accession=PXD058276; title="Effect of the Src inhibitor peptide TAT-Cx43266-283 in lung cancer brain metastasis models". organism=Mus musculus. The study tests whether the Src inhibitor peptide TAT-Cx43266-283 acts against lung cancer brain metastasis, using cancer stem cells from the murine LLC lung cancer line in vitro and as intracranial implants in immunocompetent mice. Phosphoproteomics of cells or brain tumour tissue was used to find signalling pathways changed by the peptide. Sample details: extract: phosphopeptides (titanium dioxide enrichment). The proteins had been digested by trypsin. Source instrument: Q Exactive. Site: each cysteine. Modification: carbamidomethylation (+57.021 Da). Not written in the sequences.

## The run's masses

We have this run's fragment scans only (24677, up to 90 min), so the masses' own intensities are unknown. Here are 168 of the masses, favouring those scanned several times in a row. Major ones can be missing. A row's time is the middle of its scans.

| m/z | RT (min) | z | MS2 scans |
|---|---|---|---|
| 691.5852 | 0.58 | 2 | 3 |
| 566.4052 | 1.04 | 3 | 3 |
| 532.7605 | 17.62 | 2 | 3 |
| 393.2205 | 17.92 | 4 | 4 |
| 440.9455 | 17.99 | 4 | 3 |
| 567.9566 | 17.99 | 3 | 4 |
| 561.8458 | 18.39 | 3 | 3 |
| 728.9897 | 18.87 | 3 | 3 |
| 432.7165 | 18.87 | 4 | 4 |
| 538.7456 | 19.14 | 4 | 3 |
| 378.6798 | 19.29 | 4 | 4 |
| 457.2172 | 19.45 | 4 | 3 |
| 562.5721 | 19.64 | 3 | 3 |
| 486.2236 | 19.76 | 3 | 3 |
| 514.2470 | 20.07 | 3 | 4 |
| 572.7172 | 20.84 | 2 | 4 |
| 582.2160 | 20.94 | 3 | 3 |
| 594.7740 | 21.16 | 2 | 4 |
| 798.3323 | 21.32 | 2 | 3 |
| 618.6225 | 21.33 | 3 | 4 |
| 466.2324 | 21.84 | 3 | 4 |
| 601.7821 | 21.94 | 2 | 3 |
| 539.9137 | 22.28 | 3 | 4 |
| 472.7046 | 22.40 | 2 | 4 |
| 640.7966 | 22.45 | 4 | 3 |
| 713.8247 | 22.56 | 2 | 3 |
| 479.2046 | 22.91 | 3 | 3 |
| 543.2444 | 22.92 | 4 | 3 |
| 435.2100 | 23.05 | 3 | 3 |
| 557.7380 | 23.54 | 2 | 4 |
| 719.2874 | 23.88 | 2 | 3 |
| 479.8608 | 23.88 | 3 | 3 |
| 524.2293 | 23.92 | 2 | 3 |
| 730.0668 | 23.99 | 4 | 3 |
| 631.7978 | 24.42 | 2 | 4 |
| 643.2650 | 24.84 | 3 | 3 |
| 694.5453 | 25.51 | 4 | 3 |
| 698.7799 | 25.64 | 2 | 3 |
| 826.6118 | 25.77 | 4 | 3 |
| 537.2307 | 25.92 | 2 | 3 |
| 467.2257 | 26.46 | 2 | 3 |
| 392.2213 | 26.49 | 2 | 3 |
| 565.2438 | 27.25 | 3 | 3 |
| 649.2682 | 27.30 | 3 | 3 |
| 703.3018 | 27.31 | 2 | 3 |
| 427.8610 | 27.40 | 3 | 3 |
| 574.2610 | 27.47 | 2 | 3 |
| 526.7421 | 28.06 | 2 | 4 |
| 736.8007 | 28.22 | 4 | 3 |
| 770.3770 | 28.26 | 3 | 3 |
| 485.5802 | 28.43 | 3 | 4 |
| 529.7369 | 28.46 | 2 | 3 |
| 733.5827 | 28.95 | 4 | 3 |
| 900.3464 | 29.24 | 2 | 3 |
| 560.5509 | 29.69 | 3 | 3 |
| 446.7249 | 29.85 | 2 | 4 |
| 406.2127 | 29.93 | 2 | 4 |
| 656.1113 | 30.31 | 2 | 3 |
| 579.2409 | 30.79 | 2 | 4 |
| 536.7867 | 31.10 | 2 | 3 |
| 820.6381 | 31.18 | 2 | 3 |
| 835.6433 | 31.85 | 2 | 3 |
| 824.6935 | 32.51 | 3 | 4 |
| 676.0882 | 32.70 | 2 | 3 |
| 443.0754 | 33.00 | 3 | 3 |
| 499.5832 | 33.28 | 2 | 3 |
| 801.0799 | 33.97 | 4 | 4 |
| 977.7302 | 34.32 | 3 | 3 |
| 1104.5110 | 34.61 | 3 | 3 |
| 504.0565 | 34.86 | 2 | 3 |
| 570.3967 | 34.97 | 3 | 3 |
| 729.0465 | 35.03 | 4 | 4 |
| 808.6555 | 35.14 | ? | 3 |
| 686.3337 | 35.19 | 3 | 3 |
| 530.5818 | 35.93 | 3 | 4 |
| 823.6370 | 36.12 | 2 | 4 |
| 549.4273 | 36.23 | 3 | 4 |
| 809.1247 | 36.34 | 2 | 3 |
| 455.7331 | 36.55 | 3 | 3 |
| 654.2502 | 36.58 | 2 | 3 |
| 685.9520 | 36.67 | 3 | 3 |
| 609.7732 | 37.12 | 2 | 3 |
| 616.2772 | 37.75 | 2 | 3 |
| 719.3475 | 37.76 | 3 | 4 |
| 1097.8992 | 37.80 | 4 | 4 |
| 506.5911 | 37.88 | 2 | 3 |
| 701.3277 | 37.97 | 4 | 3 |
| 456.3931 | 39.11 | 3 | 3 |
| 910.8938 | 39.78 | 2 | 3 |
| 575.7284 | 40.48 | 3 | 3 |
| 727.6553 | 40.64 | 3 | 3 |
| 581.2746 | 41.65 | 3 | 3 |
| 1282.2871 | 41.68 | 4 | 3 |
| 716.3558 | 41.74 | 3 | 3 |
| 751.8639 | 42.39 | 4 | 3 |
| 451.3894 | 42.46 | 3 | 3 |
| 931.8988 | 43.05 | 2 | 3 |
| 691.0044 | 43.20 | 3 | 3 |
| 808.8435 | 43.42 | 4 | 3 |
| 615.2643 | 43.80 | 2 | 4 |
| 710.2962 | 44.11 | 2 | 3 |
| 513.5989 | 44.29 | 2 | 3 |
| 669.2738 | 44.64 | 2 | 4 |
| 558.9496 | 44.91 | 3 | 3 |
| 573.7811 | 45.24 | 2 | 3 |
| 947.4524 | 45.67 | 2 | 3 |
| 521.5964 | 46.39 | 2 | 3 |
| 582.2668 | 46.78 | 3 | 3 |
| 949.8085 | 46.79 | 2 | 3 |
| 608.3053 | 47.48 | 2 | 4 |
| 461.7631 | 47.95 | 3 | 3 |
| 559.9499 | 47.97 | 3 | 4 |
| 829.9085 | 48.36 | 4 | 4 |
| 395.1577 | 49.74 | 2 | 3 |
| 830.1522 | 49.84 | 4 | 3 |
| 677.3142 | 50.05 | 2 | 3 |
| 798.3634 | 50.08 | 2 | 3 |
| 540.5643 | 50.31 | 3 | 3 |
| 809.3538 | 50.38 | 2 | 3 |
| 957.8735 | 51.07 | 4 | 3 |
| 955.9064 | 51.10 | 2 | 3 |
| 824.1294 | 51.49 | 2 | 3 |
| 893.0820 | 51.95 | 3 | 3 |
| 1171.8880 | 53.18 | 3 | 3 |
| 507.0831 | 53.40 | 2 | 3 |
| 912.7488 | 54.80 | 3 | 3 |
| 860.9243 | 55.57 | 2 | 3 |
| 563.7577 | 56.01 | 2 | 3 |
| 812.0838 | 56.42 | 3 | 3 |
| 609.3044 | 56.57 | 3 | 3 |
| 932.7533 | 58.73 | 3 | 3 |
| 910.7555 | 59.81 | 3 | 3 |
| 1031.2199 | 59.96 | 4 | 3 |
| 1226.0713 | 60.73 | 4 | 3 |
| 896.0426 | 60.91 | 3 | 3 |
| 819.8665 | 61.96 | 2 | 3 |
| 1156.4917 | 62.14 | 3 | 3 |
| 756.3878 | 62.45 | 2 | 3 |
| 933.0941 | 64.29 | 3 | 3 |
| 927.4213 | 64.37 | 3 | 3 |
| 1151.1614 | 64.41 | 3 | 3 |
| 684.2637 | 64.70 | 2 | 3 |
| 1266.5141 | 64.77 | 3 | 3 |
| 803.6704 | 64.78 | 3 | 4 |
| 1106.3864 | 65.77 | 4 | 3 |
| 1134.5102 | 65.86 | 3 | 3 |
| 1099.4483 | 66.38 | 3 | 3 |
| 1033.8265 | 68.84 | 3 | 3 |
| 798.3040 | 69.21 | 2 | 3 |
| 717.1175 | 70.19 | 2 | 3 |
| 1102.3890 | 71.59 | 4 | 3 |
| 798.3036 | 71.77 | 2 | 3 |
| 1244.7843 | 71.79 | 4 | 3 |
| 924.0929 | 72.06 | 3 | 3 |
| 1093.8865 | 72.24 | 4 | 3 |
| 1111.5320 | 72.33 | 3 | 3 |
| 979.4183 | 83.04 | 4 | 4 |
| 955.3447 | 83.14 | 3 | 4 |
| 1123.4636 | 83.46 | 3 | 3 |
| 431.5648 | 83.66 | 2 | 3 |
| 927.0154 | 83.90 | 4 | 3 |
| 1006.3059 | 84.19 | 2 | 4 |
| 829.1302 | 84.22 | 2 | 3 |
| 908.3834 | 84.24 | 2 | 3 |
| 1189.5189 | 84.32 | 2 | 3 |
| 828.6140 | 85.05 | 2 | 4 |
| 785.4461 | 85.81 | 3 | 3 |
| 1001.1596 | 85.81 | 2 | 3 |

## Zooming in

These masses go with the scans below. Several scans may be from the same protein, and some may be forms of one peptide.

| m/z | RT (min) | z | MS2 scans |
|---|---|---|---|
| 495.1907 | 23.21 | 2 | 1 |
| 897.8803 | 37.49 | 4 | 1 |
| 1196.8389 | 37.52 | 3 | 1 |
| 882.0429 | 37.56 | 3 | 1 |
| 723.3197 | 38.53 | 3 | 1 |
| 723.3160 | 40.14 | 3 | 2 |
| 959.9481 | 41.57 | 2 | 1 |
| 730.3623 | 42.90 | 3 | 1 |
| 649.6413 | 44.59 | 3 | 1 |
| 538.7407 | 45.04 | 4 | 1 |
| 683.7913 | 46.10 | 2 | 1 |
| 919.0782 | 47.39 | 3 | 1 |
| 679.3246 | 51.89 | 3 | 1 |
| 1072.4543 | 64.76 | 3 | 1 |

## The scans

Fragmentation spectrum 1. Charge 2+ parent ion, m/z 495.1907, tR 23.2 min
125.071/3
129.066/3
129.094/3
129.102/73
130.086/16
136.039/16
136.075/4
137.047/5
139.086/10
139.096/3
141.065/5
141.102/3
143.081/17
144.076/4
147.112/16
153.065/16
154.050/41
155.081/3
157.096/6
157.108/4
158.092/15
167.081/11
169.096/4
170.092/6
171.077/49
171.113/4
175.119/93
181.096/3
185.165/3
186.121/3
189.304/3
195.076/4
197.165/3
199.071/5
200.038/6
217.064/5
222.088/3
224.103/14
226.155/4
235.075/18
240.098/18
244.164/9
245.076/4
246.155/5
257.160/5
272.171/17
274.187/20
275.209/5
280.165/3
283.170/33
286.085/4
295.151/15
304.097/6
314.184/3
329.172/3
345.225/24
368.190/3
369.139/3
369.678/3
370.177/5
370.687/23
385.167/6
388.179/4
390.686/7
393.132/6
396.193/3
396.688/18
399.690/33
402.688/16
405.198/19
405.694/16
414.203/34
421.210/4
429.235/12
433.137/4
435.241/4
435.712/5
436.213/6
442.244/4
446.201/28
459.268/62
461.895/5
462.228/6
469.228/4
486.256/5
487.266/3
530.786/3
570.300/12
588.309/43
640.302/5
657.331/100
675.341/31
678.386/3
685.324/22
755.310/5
Proposed peptide: SM(+15.99)S(+79.97)ENAVR
How sure: 99%
Also possible: none in contention
Source protein: Mitochondrial fission factor (Mff, Q6PCP5)
Peak identities:
- 175.119: y1
- 274.187: y2
- 345.225: y3
- 459.268: y4
- 588.309: y5
- 755.310: y6
- 235.075: b2
- 157.108: y1-18
- 158.092: y1-17
- 257.160: y2-17
- 442.244: y4-17
- 570.300: y5-18
- 657.331: y6-98
- 329.172: y6-98^2+
- 402.688: y7-98^2+
- 171.077: b2-64
- 217.064: b2-18
- 304.097: b3-98
- 433.137: b4-98
- 446.201: precursor-98^2+

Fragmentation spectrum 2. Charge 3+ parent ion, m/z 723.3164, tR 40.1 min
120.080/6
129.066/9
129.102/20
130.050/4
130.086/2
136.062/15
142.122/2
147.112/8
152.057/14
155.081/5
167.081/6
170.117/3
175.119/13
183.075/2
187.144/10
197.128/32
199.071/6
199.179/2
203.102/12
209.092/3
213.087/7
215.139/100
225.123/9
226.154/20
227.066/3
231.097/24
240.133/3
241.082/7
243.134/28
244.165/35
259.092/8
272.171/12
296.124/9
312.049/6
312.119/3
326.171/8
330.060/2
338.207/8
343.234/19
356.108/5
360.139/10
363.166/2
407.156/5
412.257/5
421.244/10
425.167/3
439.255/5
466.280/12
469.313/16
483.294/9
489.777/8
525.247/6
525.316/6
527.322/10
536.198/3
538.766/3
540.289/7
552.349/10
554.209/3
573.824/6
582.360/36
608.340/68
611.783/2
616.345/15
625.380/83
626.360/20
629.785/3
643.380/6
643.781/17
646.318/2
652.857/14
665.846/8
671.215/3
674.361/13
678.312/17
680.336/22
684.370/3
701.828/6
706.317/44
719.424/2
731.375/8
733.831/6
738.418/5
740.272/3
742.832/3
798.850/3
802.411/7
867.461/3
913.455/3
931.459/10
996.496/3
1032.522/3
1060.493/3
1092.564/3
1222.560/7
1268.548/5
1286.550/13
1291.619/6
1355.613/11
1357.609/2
Proposed peptide: EIITEEPS(+79.97)EEEADM(+15.99)PKPK
How sure: 99%
Also possible: none in contention
Source protein: Nucleolar RNA helicase 2 (Ddx21, Q9JIK5)
Peak identities:
- 147.112: y1
- 244.165: y2
- 469.313: y4
- 616.345: y5
- 731.375: y6
- 802.411: y7
- 931.459: y8
- 1060.493: y9
- 243.134: b2
- 129.102: y1-18
- 130.086: y1-17
- 226.154: y2-18
- 552.349: y5-64
- 738.418: y7-64
- 867.461: y8-64
- 996.496: y9-64
- 629.785: y11-98^2+
- 1355.613: y12-98
- 678.312: y12-98^2+
- 742.832: y13-98^2+
- 225.123: b2-18
- 338.207: b3-18
- 439.255: b4-18
- 1268.548: b11-98
- 215.139: a2
- 360.139: int TEE

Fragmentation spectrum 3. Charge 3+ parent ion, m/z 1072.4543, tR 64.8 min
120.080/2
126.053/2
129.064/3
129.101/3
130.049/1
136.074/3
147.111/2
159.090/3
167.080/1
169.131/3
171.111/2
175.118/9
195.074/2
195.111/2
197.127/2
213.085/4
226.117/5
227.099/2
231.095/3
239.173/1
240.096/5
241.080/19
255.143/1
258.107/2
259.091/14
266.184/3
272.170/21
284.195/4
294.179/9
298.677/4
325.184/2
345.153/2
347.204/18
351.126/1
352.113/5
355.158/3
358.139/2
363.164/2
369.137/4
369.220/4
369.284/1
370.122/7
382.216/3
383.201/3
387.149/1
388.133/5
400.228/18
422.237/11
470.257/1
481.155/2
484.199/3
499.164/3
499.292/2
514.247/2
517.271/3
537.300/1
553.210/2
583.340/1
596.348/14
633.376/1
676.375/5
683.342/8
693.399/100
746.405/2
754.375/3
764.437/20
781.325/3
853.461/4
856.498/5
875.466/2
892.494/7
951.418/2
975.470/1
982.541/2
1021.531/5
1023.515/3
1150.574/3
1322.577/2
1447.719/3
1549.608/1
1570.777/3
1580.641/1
Proposed peptide: IGLLGEYGGDS(+79.97)DYEEEEEEEQAPPVQPR
How sure: 95%
Also possible: none in contention
Source protein: RNA binding motif protein 6 (Rbm6, S4R1W5)
Peak identities:
- 175.118: y1
- 272.170: y2
- 400.228: y3
- 499.292: y4
- 596.348: y5
- 298.677: y5^2+
- 693.399: y6
- 347.204: y6^2+
- 764.437: y7
- 892.494: y8
- 1021.531: y9
- 1150.574: y10
- 171.111: b2
- 284.195: b3
- 583.340: b6
- 746.405: b7
- 975.470: b10
- 1549.608: b14
- 255.143: y2-17
- 382.216: y3-18
- 383.201: y3-17
- 676.375: y6-17
- 875.466: y8-17
- 266.184: b3-18
- 1322.577: b13-98
- 169.131: int PV-28
- 195.111: int PP
- 197.127: int PV
- 226.117: int QP
- 231.095: int EE-28
- 240.096: int EQ-18
- 241.080: int EE-18
- 258.107: int EQ
- 259.091: int EE
- 294.179: int PPV
- 325.184: int PVQ
- 369.137: int EEQ-18
- 370.122: int EEE-18
- 387.149: int EEQ
- 388.133: int EEE
- 422.237: int PPVQ
- 136.074: imm. Y

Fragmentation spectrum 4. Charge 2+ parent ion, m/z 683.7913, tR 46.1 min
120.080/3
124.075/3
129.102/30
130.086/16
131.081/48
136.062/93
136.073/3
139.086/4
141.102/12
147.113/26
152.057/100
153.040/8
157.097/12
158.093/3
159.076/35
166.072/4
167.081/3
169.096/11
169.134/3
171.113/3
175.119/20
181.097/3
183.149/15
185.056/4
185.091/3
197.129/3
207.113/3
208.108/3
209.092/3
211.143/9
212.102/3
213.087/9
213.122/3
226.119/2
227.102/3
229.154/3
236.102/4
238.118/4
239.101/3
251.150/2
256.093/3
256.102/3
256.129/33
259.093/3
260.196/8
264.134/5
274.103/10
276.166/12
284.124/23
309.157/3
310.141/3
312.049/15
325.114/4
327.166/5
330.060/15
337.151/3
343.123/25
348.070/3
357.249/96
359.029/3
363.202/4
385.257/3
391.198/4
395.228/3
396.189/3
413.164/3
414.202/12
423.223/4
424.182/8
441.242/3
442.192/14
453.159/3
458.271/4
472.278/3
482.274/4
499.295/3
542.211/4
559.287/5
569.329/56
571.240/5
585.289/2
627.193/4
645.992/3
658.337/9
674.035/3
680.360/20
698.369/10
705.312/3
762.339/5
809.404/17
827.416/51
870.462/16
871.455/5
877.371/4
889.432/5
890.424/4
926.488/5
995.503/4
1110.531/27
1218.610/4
Proposed peptide: SADS(+79.97)VEEPDPLK
How sure: 99%
Also possible: none in contention
Source protein: Junctional cadherin 5-associated protein (Jcad, Q5DTX6)
Peak identities:
- 147.113: y1
- 260.196: y2
- 357.249: y3
- 472.278: y4
- 569.329: y5
- 698.369: y6
- 827.416: y7
- 926.488: y8
- 159.076: b2
- 274.103: b3
- 129.102: y1-18
- 130.086: y1-17
- 680.360: y6-18
- 809.404: y7-18
- 995.503: y9-98
- 1110.531: y10-98
- 256.093: b3-18
- 343.123: b4-98
- 442.192: b5-98
- 571.240: b6-98
- 131.081: a2
- 183.149: int PL-28
- 185.091: int PD-28
- 209.092: int EP-18
- 211.143: int PL
- 213.087: int PD
- 227.102: int EP
- 259.093: int EE
- 310.141: int PDP
- 423.223: int PDPL

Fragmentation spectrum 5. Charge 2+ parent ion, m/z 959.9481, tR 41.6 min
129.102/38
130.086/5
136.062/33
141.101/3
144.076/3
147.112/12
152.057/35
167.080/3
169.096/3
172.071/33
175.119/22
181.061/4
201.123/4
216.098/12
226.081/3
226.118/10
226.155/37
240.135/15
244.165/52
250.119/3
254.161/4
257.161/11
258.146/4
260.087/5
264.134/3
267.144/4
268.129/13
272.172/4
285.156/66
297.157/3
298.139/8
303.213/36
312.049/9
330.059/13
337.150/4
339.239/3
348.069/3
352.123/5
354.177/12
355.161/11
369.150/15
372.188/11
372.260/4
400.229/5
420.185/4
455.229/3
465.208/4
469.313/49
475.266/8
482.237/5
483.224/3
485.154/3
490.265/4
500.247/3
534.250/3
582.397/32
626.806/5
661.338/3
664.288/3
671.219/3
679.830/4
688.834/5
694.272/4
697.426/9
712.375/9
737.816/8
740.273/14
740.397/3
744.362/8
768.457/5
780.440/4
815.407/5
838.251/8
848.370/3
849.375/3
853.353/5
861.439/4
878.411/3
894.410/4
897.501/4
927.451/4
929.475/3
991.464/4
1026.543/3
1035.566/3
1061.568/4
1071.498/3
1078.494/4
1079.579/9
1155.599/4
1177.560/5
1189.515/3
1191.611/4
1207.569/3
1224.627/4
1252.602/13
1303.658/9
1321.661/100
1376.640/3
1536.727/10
Proposed peptide: NGLSQPS(+79.97)EEEADIPKPK
How sure: 90%
Also possible: none in contention
Source protein: Nucleolar RNA helicase 2 (Ddx21, Q9JIK5)
Peak identities:
- 147.112: y1
- 244.165: y2
- 372.260: y3
- 469.313: y4
- 582.397: y5
- 697.426: y6
- 768.457: y7
- 897.501: y8
- 1026.543: y9
- 1155.599: y10
- 172.071: b2
- 285.156: b3
- 372.188: b4
- 500.247: b5
- 129.102: y1-18
- 130.086: y1-17
- 226.155: y2-18
- 1321.661: y12-98
- 661.338: y12-98^2+
- 894.410: y16-17^2+
- 267.144: b3-18
- 268.129: b3-17
- 354.177: b4-18
- 355.161: b4-17
- 482.237: b5-18
- 483.224: b5-17
- 144.076: a2
- 257.161: a3
- 201.123: int LS
- 216.098: int SQ
- 226.118: int QP
- 240.135: int GLS-18
- 258.146: int GLS
- 339.239: int IPK

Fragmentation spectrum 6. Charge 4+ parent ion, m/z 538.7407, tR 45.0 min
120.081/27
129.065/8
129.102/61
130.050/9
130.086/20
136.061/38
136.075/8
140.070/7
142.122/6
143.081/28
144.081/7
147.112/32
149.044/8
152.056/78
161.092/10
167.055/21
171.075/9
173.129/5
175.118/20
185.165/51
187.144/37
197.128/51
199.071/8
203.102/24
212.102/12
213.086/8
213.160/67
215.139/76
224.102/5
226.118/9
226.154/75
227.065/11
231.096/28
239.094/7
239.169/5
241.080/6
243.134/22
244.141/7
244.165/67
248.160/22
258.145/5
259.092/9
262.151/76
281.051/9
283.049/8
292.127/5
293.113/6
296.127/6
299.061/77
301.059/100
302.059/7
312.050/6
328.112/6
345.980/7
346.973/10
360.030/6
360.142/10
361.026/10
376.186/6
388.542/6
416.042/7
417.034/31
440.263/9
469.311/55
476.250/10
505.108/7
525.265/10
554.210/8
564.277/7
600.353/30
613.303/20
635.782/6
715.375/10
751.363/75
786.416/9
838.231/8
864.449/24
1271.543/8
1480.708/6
Relative to scan 2, the neutral mass is about 15.99 Da lighter. Recurring here: that scan's b2, y1, y2 and y4. Shifted by that mass: scan 2's y5 to 600.353, y6 to 715.375, y7 to 786.416.
Proposed peptide: EIITEEPS(+79.97)EEEADMPKPK
How sure: 55%
Also possible: EIIT(+79.97)EEPSEEEADMPKPK, 35%
Source protein: Nucleolar RNA helicase 2 (Ddx21, Q9JIK5)
Peak identities (top candidate):
- 147.112: y1
- 244.165: y2
- 469.311: y4
- 600.353: y5
- 715.375: y6
- 786.416: y7
- 243.134: b2
- 129.102: y1-18
- 130.086: y1-17
- 226.154: y2-18
- 215.139: a2

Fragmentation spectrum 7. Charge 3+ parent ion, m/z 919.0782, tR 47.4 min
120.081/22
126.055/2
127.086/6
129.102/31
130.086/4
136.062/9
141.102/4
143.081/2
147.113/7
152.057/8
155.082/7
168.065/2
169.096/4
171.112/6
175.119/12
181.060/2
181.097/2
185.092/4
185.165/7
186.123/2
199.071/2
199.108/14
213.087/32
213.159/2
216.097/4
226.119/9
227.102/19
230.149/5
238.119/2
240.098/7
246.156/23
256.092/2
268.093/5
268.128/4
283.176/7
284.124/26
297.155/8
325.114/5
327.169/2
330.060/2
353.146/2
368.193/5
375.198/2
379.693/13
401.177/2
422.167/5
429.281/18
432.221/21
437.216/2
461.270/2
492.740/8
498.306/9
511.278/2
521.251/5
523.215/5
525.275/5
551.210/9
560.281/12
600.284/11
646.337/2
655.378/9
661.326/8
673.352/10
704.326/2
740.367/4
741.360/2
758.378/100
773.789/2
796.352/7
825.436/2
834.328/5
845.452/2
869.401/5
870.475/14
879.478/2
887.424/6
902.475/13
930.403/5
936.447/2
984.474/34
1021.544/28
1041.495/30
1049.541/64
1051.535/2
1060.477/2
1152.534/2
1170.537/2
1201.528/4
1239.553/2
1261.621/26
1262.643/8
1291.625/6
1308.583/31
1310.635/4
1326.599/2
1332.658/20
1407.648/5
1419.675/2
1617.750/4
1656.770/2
Proposed peptide: APQASICSDVDGFPTSQATS(+79.97)PEPGKK
How sure: 70%
Also possible: APQASICSDVDGFPTSQAT(+79.97)SPEPGKK, 10%; APQASICSDVDGFPTS(+79.97)QATSPEPGKK, 5%
Source protein: Junctional cadherin 5-associated protein (Jcad, Q5DTX6)
Peak identities (top candidate):
- 147.113: y1
- 429.281: y4
- 655.378: y6
- 1407.648: y13
- 704.326: y13^2+
- 169.096: b2
- 297.155: b3
- 368.193: b4
- 930.403: b9
- 1201.528: b12
- 129.102: y1-18
- 130.086: y1-17
- 825.436: y8-98
- 437.216: b5-18
- 141.102: a2
- 120.081: imm. F

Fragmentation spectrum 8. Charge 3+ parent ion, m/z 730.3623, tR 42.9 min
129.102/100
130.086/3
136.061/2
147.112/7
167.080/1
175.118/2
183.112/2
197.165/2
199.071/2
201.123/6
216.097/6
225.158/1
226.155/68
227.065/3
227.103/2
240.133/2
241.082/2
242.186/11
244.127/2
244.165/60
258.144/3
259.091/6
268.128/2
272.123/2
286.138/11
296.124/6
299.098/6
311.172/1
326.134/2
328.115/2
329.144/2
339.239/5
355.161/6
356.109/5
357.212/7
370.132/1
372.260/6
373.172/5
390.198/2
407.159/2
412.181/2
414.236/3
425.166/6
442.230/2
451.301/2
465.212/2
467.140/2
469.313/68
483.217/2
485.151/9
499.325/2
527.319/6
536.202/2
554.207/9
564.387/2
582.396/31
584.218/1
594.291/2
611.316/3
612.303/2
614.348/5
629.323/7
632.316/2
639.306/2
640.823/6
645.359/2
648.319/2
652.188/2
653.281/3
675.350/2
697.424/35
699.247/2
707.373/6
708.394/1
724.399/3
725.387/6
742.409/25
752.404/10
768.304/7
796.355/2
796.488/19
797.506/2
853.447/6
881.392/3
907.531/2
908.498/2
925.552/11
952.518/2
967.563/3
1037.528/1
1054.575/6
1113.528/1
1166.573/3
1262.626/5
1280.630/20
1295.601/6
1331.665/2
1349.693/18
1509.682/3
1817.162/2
Proposed peptide: LKN(+0.98)GLS(+79.97)QPSEEEVDIPKPK
How sure: 90%
Also possible: none in contention
Source protein: Nucleolar RNA helicase 2 (Ddx21, Q9JIK5)
Peak identities:
- 147.112: y1
- 244.165: y2
- 372.260: y3
- 469.313: y4
- 582.396: y5
- 697.424: y6
- 796.488: y7
- 1054.575: y9
- 242.186: b2
- 357.212: b3
- 414.236: b4
- 527.319: b5
- 129.102: y1-18
- 130.086: y1-17
- 226.155: y2-18
- 451.301: y4-18
- 907.531: y8-18
- 1349.693: y12-18
- 675.350: y12-18^2+
- 225.158: b2-17
- 724.399: b7-98
- 1037.528: b10-98
- 1166.573: b11-98
- 1295.601: b12-98
- 499.325: a5
- 241.082: int EE-18
- 244.127: int KN(+0.98)
- 259.091: int EE
- 286.138: int N(+0.98)GL
- 339.239: int IPK

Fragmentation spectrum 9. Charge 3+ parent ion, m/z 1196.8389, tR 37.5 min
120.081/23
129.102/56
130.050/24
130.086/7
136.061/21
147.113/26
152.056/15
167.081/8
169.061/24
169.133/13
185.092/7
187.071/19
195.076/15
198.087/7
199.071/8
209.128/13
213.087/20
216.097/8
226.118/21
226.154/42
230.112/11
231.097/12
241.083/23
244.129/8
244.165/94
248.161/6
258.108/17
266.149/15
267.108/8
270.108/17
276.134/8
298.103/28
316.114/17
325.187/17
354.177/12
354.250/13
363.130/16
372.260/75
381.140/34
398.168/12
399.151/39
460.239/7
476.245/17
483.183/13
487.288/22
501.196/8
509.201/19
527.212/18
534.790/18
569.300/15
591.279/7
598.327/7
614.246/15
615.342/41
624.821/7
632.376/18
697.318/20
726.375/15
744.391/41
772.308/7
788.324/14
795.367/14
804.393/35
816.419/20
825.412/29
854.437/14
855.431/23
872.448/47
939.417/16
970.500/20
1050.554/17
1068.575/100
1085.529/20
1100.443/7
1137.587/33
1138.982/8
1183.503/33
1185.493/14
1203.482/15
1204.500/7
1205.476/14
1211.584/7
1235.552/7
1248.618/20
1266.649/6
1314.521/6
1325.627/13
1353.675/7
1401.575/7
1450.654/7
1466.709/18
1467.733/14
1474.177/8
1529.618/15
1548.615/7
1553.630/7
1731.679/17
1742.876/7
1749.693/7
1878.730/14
Proposed peptide: EGETQSGTFEHESQSDFQNSQS(+79.97)PVQEQDKPK
How sure: 99%
Also possible: none in contention
Source protein: RNA binding motif protein 6 (Rbm6, S4R1W5)
Peak identities:
- 147.113: y1
- 244.165: y2
- 372.260: y3
- 487.288: y4
- 615.342: y5
- 744.391: y6
- 872.448: y7
- 1068.575: y9
- 534.790: y9^2+
- 1235.552: y10
- 1450.654: y12
- 187.071: b2
- 316.114: b3
- 1203.482: b11
- 1749.693: b16
- 129.102: y1-18
- 130.086: y1-17
- 226.154: y2-18
- 354.250: y3-18
- 598.327: y5-17
- 726.375: y6-18
- 854.437: y7-18
- 855.431: y7-17
- 1050.554: y9-18
- 1137.587: y10-98
- 569.300: y10-98^2+
- 1466.709: y13-98
- 169.061: b2-18
- 298.103: b3-18
- 399.151: b4-18
- 527.212: b5-18
- 614.246: b6-18
- 772.308: b8-18
- 1185.493: b11-18
- 1314.521: b12-18
- 1401.575: b13-18
- 1529.618: b14-18
- 1731.679: b16-18
- 1878.730: b17-18
- 198.087: int QS-18
- 213.087: int ET-18
- 216.097: int QS
- 230.112: int TQ
- 231.097: int ET
- 244.129: int DK
- 258.108: int QE
- 267.108: int EH
- 276.134: int FQ
- 325.187: int PVQ
- 483.183: int EHES
- 501.196: int QEQD
- 697.318: int PVQEQD
- 120.081: imm. F

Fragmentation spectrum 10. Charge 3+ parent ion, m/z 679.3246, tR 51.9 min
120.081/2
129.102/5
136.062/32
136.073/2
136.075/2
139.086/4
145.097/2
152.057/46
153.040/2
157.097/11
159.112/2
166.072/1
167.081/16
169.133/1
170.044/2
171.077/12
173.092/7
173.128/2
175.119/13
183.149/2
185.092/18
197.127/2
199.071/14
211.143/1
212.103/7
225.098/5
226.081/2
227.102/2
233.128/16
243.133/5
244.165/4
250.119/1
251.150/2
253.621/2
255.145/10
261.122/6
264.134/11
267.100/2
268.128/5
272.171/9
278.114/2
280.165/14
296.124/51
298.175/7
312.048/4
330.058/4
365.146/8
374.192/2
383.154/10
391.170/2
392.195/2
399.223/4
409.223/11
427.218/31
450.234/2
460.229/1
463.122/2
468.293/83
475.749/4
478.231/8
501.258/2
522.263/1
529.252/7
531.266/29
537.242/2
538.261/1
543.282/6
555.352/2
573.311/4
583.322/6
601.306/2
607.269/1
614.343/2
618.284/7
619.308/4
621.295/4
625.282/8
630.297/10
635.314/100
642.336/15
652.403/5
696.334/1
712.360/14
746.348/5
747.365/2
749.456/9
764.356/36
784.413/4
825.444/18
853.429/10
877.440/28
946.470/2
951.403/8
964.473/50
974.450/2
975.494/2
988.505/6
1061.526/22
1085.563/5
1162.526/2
Proposed peptide: S(+79.97)PPQHIPNPYLEDPVPR
How sure: 99%
Also possible: none in contention
Source protein: Junctional cadherin 5-associated protein (Jcad, Q5DTX6)
Peak identities:
- 175.119: y1
- 272.171: y2
- 468.293: y4
- 583.322: y5
- 712.360: y6
- 825.444: y7
- 988.505: y8
- 1085.563: y9
- 543.282: y9^2+
- 951.403: b8
- 255.145: y2-17
- 877.440: y15-18^2+
- 167.081: b2-98
- 264.134: b3-98
- 392.195: b4-98
- 529.252: b5-98
- 642.336: b6-98
- 853.429: b8-98
- 427.218: b8-98^2+
- 475.749: b9-98^2+
- 460.229: int PPQH
- 573.311: int PPQHI
- 136.075: imm. Y

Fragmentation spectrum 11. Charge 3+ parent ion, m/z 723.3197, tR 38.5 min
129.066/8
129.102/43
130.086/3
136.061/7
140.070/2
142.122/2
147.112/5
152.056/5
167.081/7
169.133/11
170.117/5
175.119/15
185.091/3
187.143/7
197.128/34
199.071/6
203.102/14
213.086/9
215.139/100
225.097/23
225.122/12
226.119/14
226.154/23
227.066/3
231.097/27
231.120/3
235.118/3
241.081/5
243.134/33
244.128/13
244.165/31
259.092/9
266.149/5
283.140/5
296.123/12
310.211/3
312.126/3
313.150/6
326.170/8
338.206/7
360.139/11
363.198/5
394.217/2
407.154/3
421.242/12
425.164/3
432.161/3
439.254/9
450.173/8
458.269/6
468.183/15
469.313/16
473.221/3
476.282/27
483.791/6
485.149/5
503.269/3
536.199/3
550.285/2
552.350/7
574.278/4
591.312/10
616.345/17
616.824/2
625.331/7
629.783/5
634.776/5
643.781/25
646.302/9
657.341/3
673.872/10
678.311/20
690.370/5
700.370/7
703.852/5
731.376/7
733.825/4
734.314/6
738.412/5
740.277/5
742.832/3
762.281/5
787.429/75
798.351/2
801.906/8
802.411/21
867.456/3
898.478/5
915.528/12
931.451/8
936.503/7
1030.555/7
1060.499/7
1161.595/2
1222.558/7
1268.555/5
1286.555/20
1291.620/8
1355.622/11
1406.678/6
The same precursor as scan 2, but 2 min earlier. Recurring here: that scan's y1, y2, y4, y5, y6, y7, y8 and y9.
Proposed peptide: EIITEEPS(+79.97)EEEADM(+15.99)PKPK
How sure: 99%
Also possible: none in contention
Source protein: Nucleolar RNA helicase 2 (Ddx21, Q9JIK5)
Peak identities:
- 147.112: y1
- 244.165: y2
- 469.313: y4
- 616.345: y5
- 731.376: y6
- 802.411: y7
- 931.451: y8
- 1060.499: y9
- 243.134: b2
- 129.102: y1-18
- 130.086: y1-17
- 226.154: y2-18
- 552.350: y5-64
- 738.412: y7-64
- 867.456: y8-64
- 629.783: y11-98^2+
- 1355.622: y12-98
- 678.311: y12-98^2+
- 742.832: y13-98^2+
- 225.122: b2-18
- 338.206: b3-18
- 439.254: b4-18
- 1268.555: b11-98
- 215.139: a2
- 360.139: int TEE
- 473.221: int ITEE

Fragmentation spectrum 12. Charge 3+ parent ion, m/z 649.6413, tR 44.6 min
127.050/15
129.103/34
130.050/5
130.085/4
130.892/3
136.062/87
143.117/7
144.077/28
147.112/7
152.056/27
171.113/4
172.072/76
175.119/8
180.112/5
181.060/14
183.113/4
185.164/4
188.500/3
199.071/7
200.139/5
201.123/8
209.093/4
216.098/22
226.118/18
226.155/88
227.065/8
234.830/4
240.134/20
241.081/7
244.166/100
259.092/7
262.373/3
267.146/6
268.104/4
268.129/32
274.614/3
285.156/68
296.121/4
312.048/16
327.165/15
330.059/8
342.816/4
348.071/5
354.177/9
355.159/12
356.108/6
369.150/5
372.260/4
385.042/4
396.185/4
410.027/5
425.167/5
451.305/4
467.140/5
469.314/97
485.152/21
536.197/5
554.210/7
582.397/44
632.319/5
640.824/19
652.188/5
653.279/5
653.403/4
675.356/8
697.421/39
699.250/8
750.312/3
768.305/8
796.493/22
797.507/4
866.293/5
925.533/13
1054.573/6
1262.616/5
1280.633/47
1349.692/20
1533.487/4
Compared with scan 8, this peptide measures about 242.16 Da lighter. Recurring here: that scan's y1, y2, y3, y4, y5, y6, y7 and y9. Moved by the same mass: that scan's b4 to 172.072 (b2 here), b5 to 285.156 (b3 here).
Proposed peptide: NGLSQPS(+79.97)EEEVDIPKPK
How sure: 98%
Also possible: none in contention
Source protein: Nucleolar RNA helicase 2 (Ddx21, Q9JIK5)
Peak identities:
- 147.112: y1
- 244.166: y2
- 372.260: y3
- 469.314: y4
- 582.397: y5
- 697.421: y6
- 796.493: y7
- 925.533: y8
- 1054.573: y9
- 172.072: b2
- 285.156: b3
- 129.103: y1-18
- 130.085: y1-17
- 226.155: y2-18
- 451.305: y4-18
- 1349.692: y12-98
- 675.356: y12-98^2+
- 267.146: b3-18
- 268.129: b3-17
- 354.177: b4-18
- 355.159: b4-17
- 144.077: a2
- 143.117: int GL-28
- 171.113: int GL
- 183.113: int LS-18
- 201.123: int LS
- 216.098: int SQ
- 226.118: int QP
- 241.081: int EE-18
- 259.092: int EE
- 652.188: int PS(+79.97)EEE

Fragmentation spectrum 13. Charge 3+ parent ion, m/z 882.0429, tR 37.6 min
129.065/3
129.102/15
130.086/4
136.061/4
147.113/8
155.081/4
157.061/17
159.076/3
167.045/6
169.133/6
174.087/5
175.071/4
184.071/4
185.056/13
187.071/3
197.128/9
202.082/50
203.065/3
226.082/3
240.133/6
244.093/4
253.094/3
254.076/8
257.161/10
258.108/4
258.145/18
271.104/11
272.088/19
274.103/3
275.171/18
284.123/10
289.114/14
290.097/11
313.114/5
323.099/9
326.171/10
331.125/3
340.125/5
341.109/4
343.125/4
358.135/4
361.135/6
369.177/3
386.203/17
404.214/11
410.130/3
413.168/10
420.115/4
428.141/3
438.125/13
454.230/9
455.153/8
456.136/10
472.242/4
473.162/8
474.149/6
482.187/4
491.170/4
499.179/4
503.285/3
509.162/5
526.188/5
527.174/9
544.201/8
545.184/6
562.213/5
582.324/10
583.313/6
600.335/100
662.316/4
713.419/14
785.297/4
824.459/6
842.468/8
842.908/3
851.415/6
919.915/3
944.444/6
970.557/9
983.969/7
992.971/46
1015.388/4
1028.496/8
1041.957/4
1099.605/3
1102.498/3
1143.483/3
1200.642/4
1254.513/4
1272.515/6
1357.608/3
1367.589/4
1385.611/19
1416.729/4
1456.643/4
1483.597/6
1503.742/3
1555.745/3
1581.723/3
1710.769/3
Proposed peptide: SNSSDAPGEES(+79.97)SSETEKEIPVEQK
How sure: 70%
Also possible: SNSSDAPGEESS(+79.97)SETEKEIPVEQK, 20%
Source protein: Nucleolar RNA helicase 2 (Ddx21, Q9JIK5)
Peak identities (top candidate):
- 147.113: y1
- 275.171: y2
- 404.214: y3
- 503.285: y4
- 600.335: y5
- 713.419: y6
- 842.468: y7
- 970.557: y8
- 1099.605: y9
- 1200.642: y10
- 1416.729: y12
- 1503.742: y13
- 1041.957: y18^2+
- 202.082: b2
- 289.114: b3
- 491.170: b5
- 562.213: b6
- 129.102: y1-18
- 130.086: y1-17
- 257.161: y2-18
- 258.145: y2-17
- 386.203: y3-18
- 582.324: y5-18
- 583.313: y5-17
- 824.459: y7-18
- 851.415: y15-98^2+
- 944.444: y17-98^2+
- 992.971: y18-98^2+
- 1028.496: y19-98^2+
- 184.071: b2-18
- 185.056: b2-17
- 271.104: b3-18
- 272.088: b3-17
- 358.135: b4-18
- 473.162: b5-18
- 474.149: b5-17
- 544.201: b6-18
- 545.184: b6-17
- 174.087: a2
- 155.081: int PG
- 157.061: int SS-18
- 159.076: int DA-28
- 169.133: int PV-28
- 175.071: int SS
- 187.071: int DA
- 197.128: int PV
- 203.065: int SD
- 258.108: int EQ
- 274.103: int SDA
- 284.123: int DAP
- 290.097: int SSD
- 326.171: int PVE
- 361.135: int SSDA
- 413.168: int PGEE
- 454.230: int PVEQ

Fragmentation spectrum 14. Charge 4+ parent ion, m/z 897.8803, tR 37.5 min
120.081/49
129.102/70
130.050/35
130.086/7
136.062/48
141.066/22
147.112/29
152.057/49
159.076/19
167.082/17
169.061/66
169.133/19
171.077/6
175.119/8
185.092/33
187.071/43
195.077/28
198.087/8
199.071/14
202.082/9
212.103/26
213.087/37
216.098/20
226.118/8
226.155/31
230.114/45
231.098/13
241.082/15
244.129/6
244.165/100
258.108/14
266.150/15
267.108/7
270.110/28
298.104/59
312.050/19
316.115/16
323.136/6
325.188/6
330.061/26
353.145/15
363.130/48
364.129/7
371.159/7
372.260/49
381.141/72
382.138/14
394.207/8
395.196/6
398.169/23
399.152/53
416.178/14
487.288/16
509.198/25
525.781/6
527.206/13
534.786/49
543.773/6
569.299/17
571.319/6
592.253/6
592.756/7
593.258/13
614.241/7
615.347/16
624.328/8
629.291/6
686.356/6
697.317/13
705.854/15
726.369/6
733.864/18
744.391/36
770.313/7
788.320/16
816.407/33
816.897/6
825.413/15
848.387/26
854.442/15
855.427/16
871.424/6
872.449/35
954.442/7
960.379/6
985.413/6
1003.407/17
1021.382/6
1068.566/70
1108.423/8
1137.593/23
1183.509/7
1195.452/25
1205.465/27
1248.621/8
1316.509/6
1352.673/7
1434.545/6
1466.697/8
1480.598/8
Same neutral mass as scan 9, in a different charge state and at about the same time. Recurring here: scan 9's y2, y3, y4, y5, y6, y7, y9 and y9^2+.
Proposed peptide: EGETQSGTFEHESQSDFQNSQS(+79.97)PVQEQDKPK
How sure: 90%
Also possible: none in contention
Source protein: RNA binding motif protein 6 (Rbm6, S4R1W5)
Peak identities:
- 147.112: y1
- 244.165: y2
- 372.260: y3
- 487.288: y4
- 615.347: y5
- 744.391: y6
- 872.449: y7
- 1068.566: y9
- 534.786: y9^2+
- 187.071: b2
- 316.115: b3
- 129.102: y1-18
- 130.086: y1-17
- 226.155: y2-18
- 726.369: y6-18
- 854.442: y7-18
- 855.427: y7-17
- 525.781: y9-18^2+
- 1137.593: y10-98
- 569.299: y10-98^2+
- 1352.673: y12-98
- 733.864: y13-98^2+
- 871.424: y15-98^2+
- 169.061: b2-18
- 298.104: b3-18
- 399.152: b4-18
- 527.206: b5-18
- 614.241: b6-18
- 159.076: a2
- 198.087: int QS-18
- 202.082: int NS
- 212.103: int TQ-18
- 213.087: int ET-18
- 216.098: int QS
- 230.114: int TQ
- 231.098: int ET
- 244.129: int DK
- 258.108: int QE
- 267.108: int EH
- 325.188: int PVQ
- 364.129: int S(+79.97)PV
- 416.178: int GETQ
- 697.317: int PVQEQD
- 120.081: imm. F

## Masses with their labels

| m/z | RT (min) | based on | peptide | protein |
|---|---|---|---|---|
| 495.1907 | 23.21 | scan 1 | SM(+15.99)S(+79.97)ENAVR | Mff |
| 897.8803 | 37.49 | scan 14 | EGETQSGTFEHESQSDFQNSQS(+79.97)PVQEQDKPK | Rbm6 |
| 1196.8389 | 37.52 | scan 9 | EGETQSGTFEHESQSDFQNSQS(+79.97)PVQEQDKPK | Rbm6 |
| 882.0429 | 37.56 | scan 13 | SNSSDAPGEES(+79.97)SSETEKEIPVEQK (site uncertain) | Ddx21 |
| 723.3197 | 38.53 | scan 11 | EIITEEPS(+79.97)EEEADM(+15.99)PKPK | Ddx21 |
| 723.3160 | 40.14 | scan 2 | EIITEEPS(+79.97)EEEADM(+15.99)PKPK | Ddx21 |
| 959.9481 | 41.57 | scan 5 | NGLSQPS(+79.97)EEEADIPKPK | Ddx21 |
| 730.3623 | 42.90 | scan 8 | LKN(+0.98)GLS(+79.97)QPSEEEVDIPKPK | Ddx21 |
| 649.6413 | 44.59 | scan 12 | NGLSQPS(+79.97)EEEVDIPKPK | Ddx21 |
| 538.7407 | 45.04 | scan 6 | EIITEEPS(+79.97)EEEADMPKPK (site uncertain) | Ddx21 |
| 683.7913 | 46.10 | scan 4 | SADS(+79.97)VEEPDPLK | Jcad |
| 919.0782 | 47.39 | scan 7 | APQASICSDVDGFPTSQATS(+79.97)PEPGKK (site uncertain) | Jcad |
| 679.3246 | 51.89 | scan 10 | S(+79.97)PPQHIPNPYLEDPVPR | Jcad |
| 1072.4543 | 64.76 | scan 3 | IGLLGEYGGDS(+79.97)DYEEEEEEEQAPPVQPR | Rbm6 |

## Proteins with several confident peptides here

- Scans 2, 5, 6, 8, 11, 12 and 13: 5 peptides of Nucleolar RNA helicase 2 (Ddx21, Q9JIK5). These scans cover residues 111-128, 149-165, 184-202 and 233-256 of its 851 residues.
- Scans 3, 9 and 14: 2 peptides of RNA binding motif protein 6 (Rbm6, S4R1W5). These scans cover residues 341-371 and 899-926 of its 1118 residues.
- Scans 4, 7 and 10: 3 peptides of Junctional cadherin 5-associated protein (Jcad, Q5DTX6). These scans cover residues 351-367, 1146-1171 and 1245-1256 of its 1320 residues.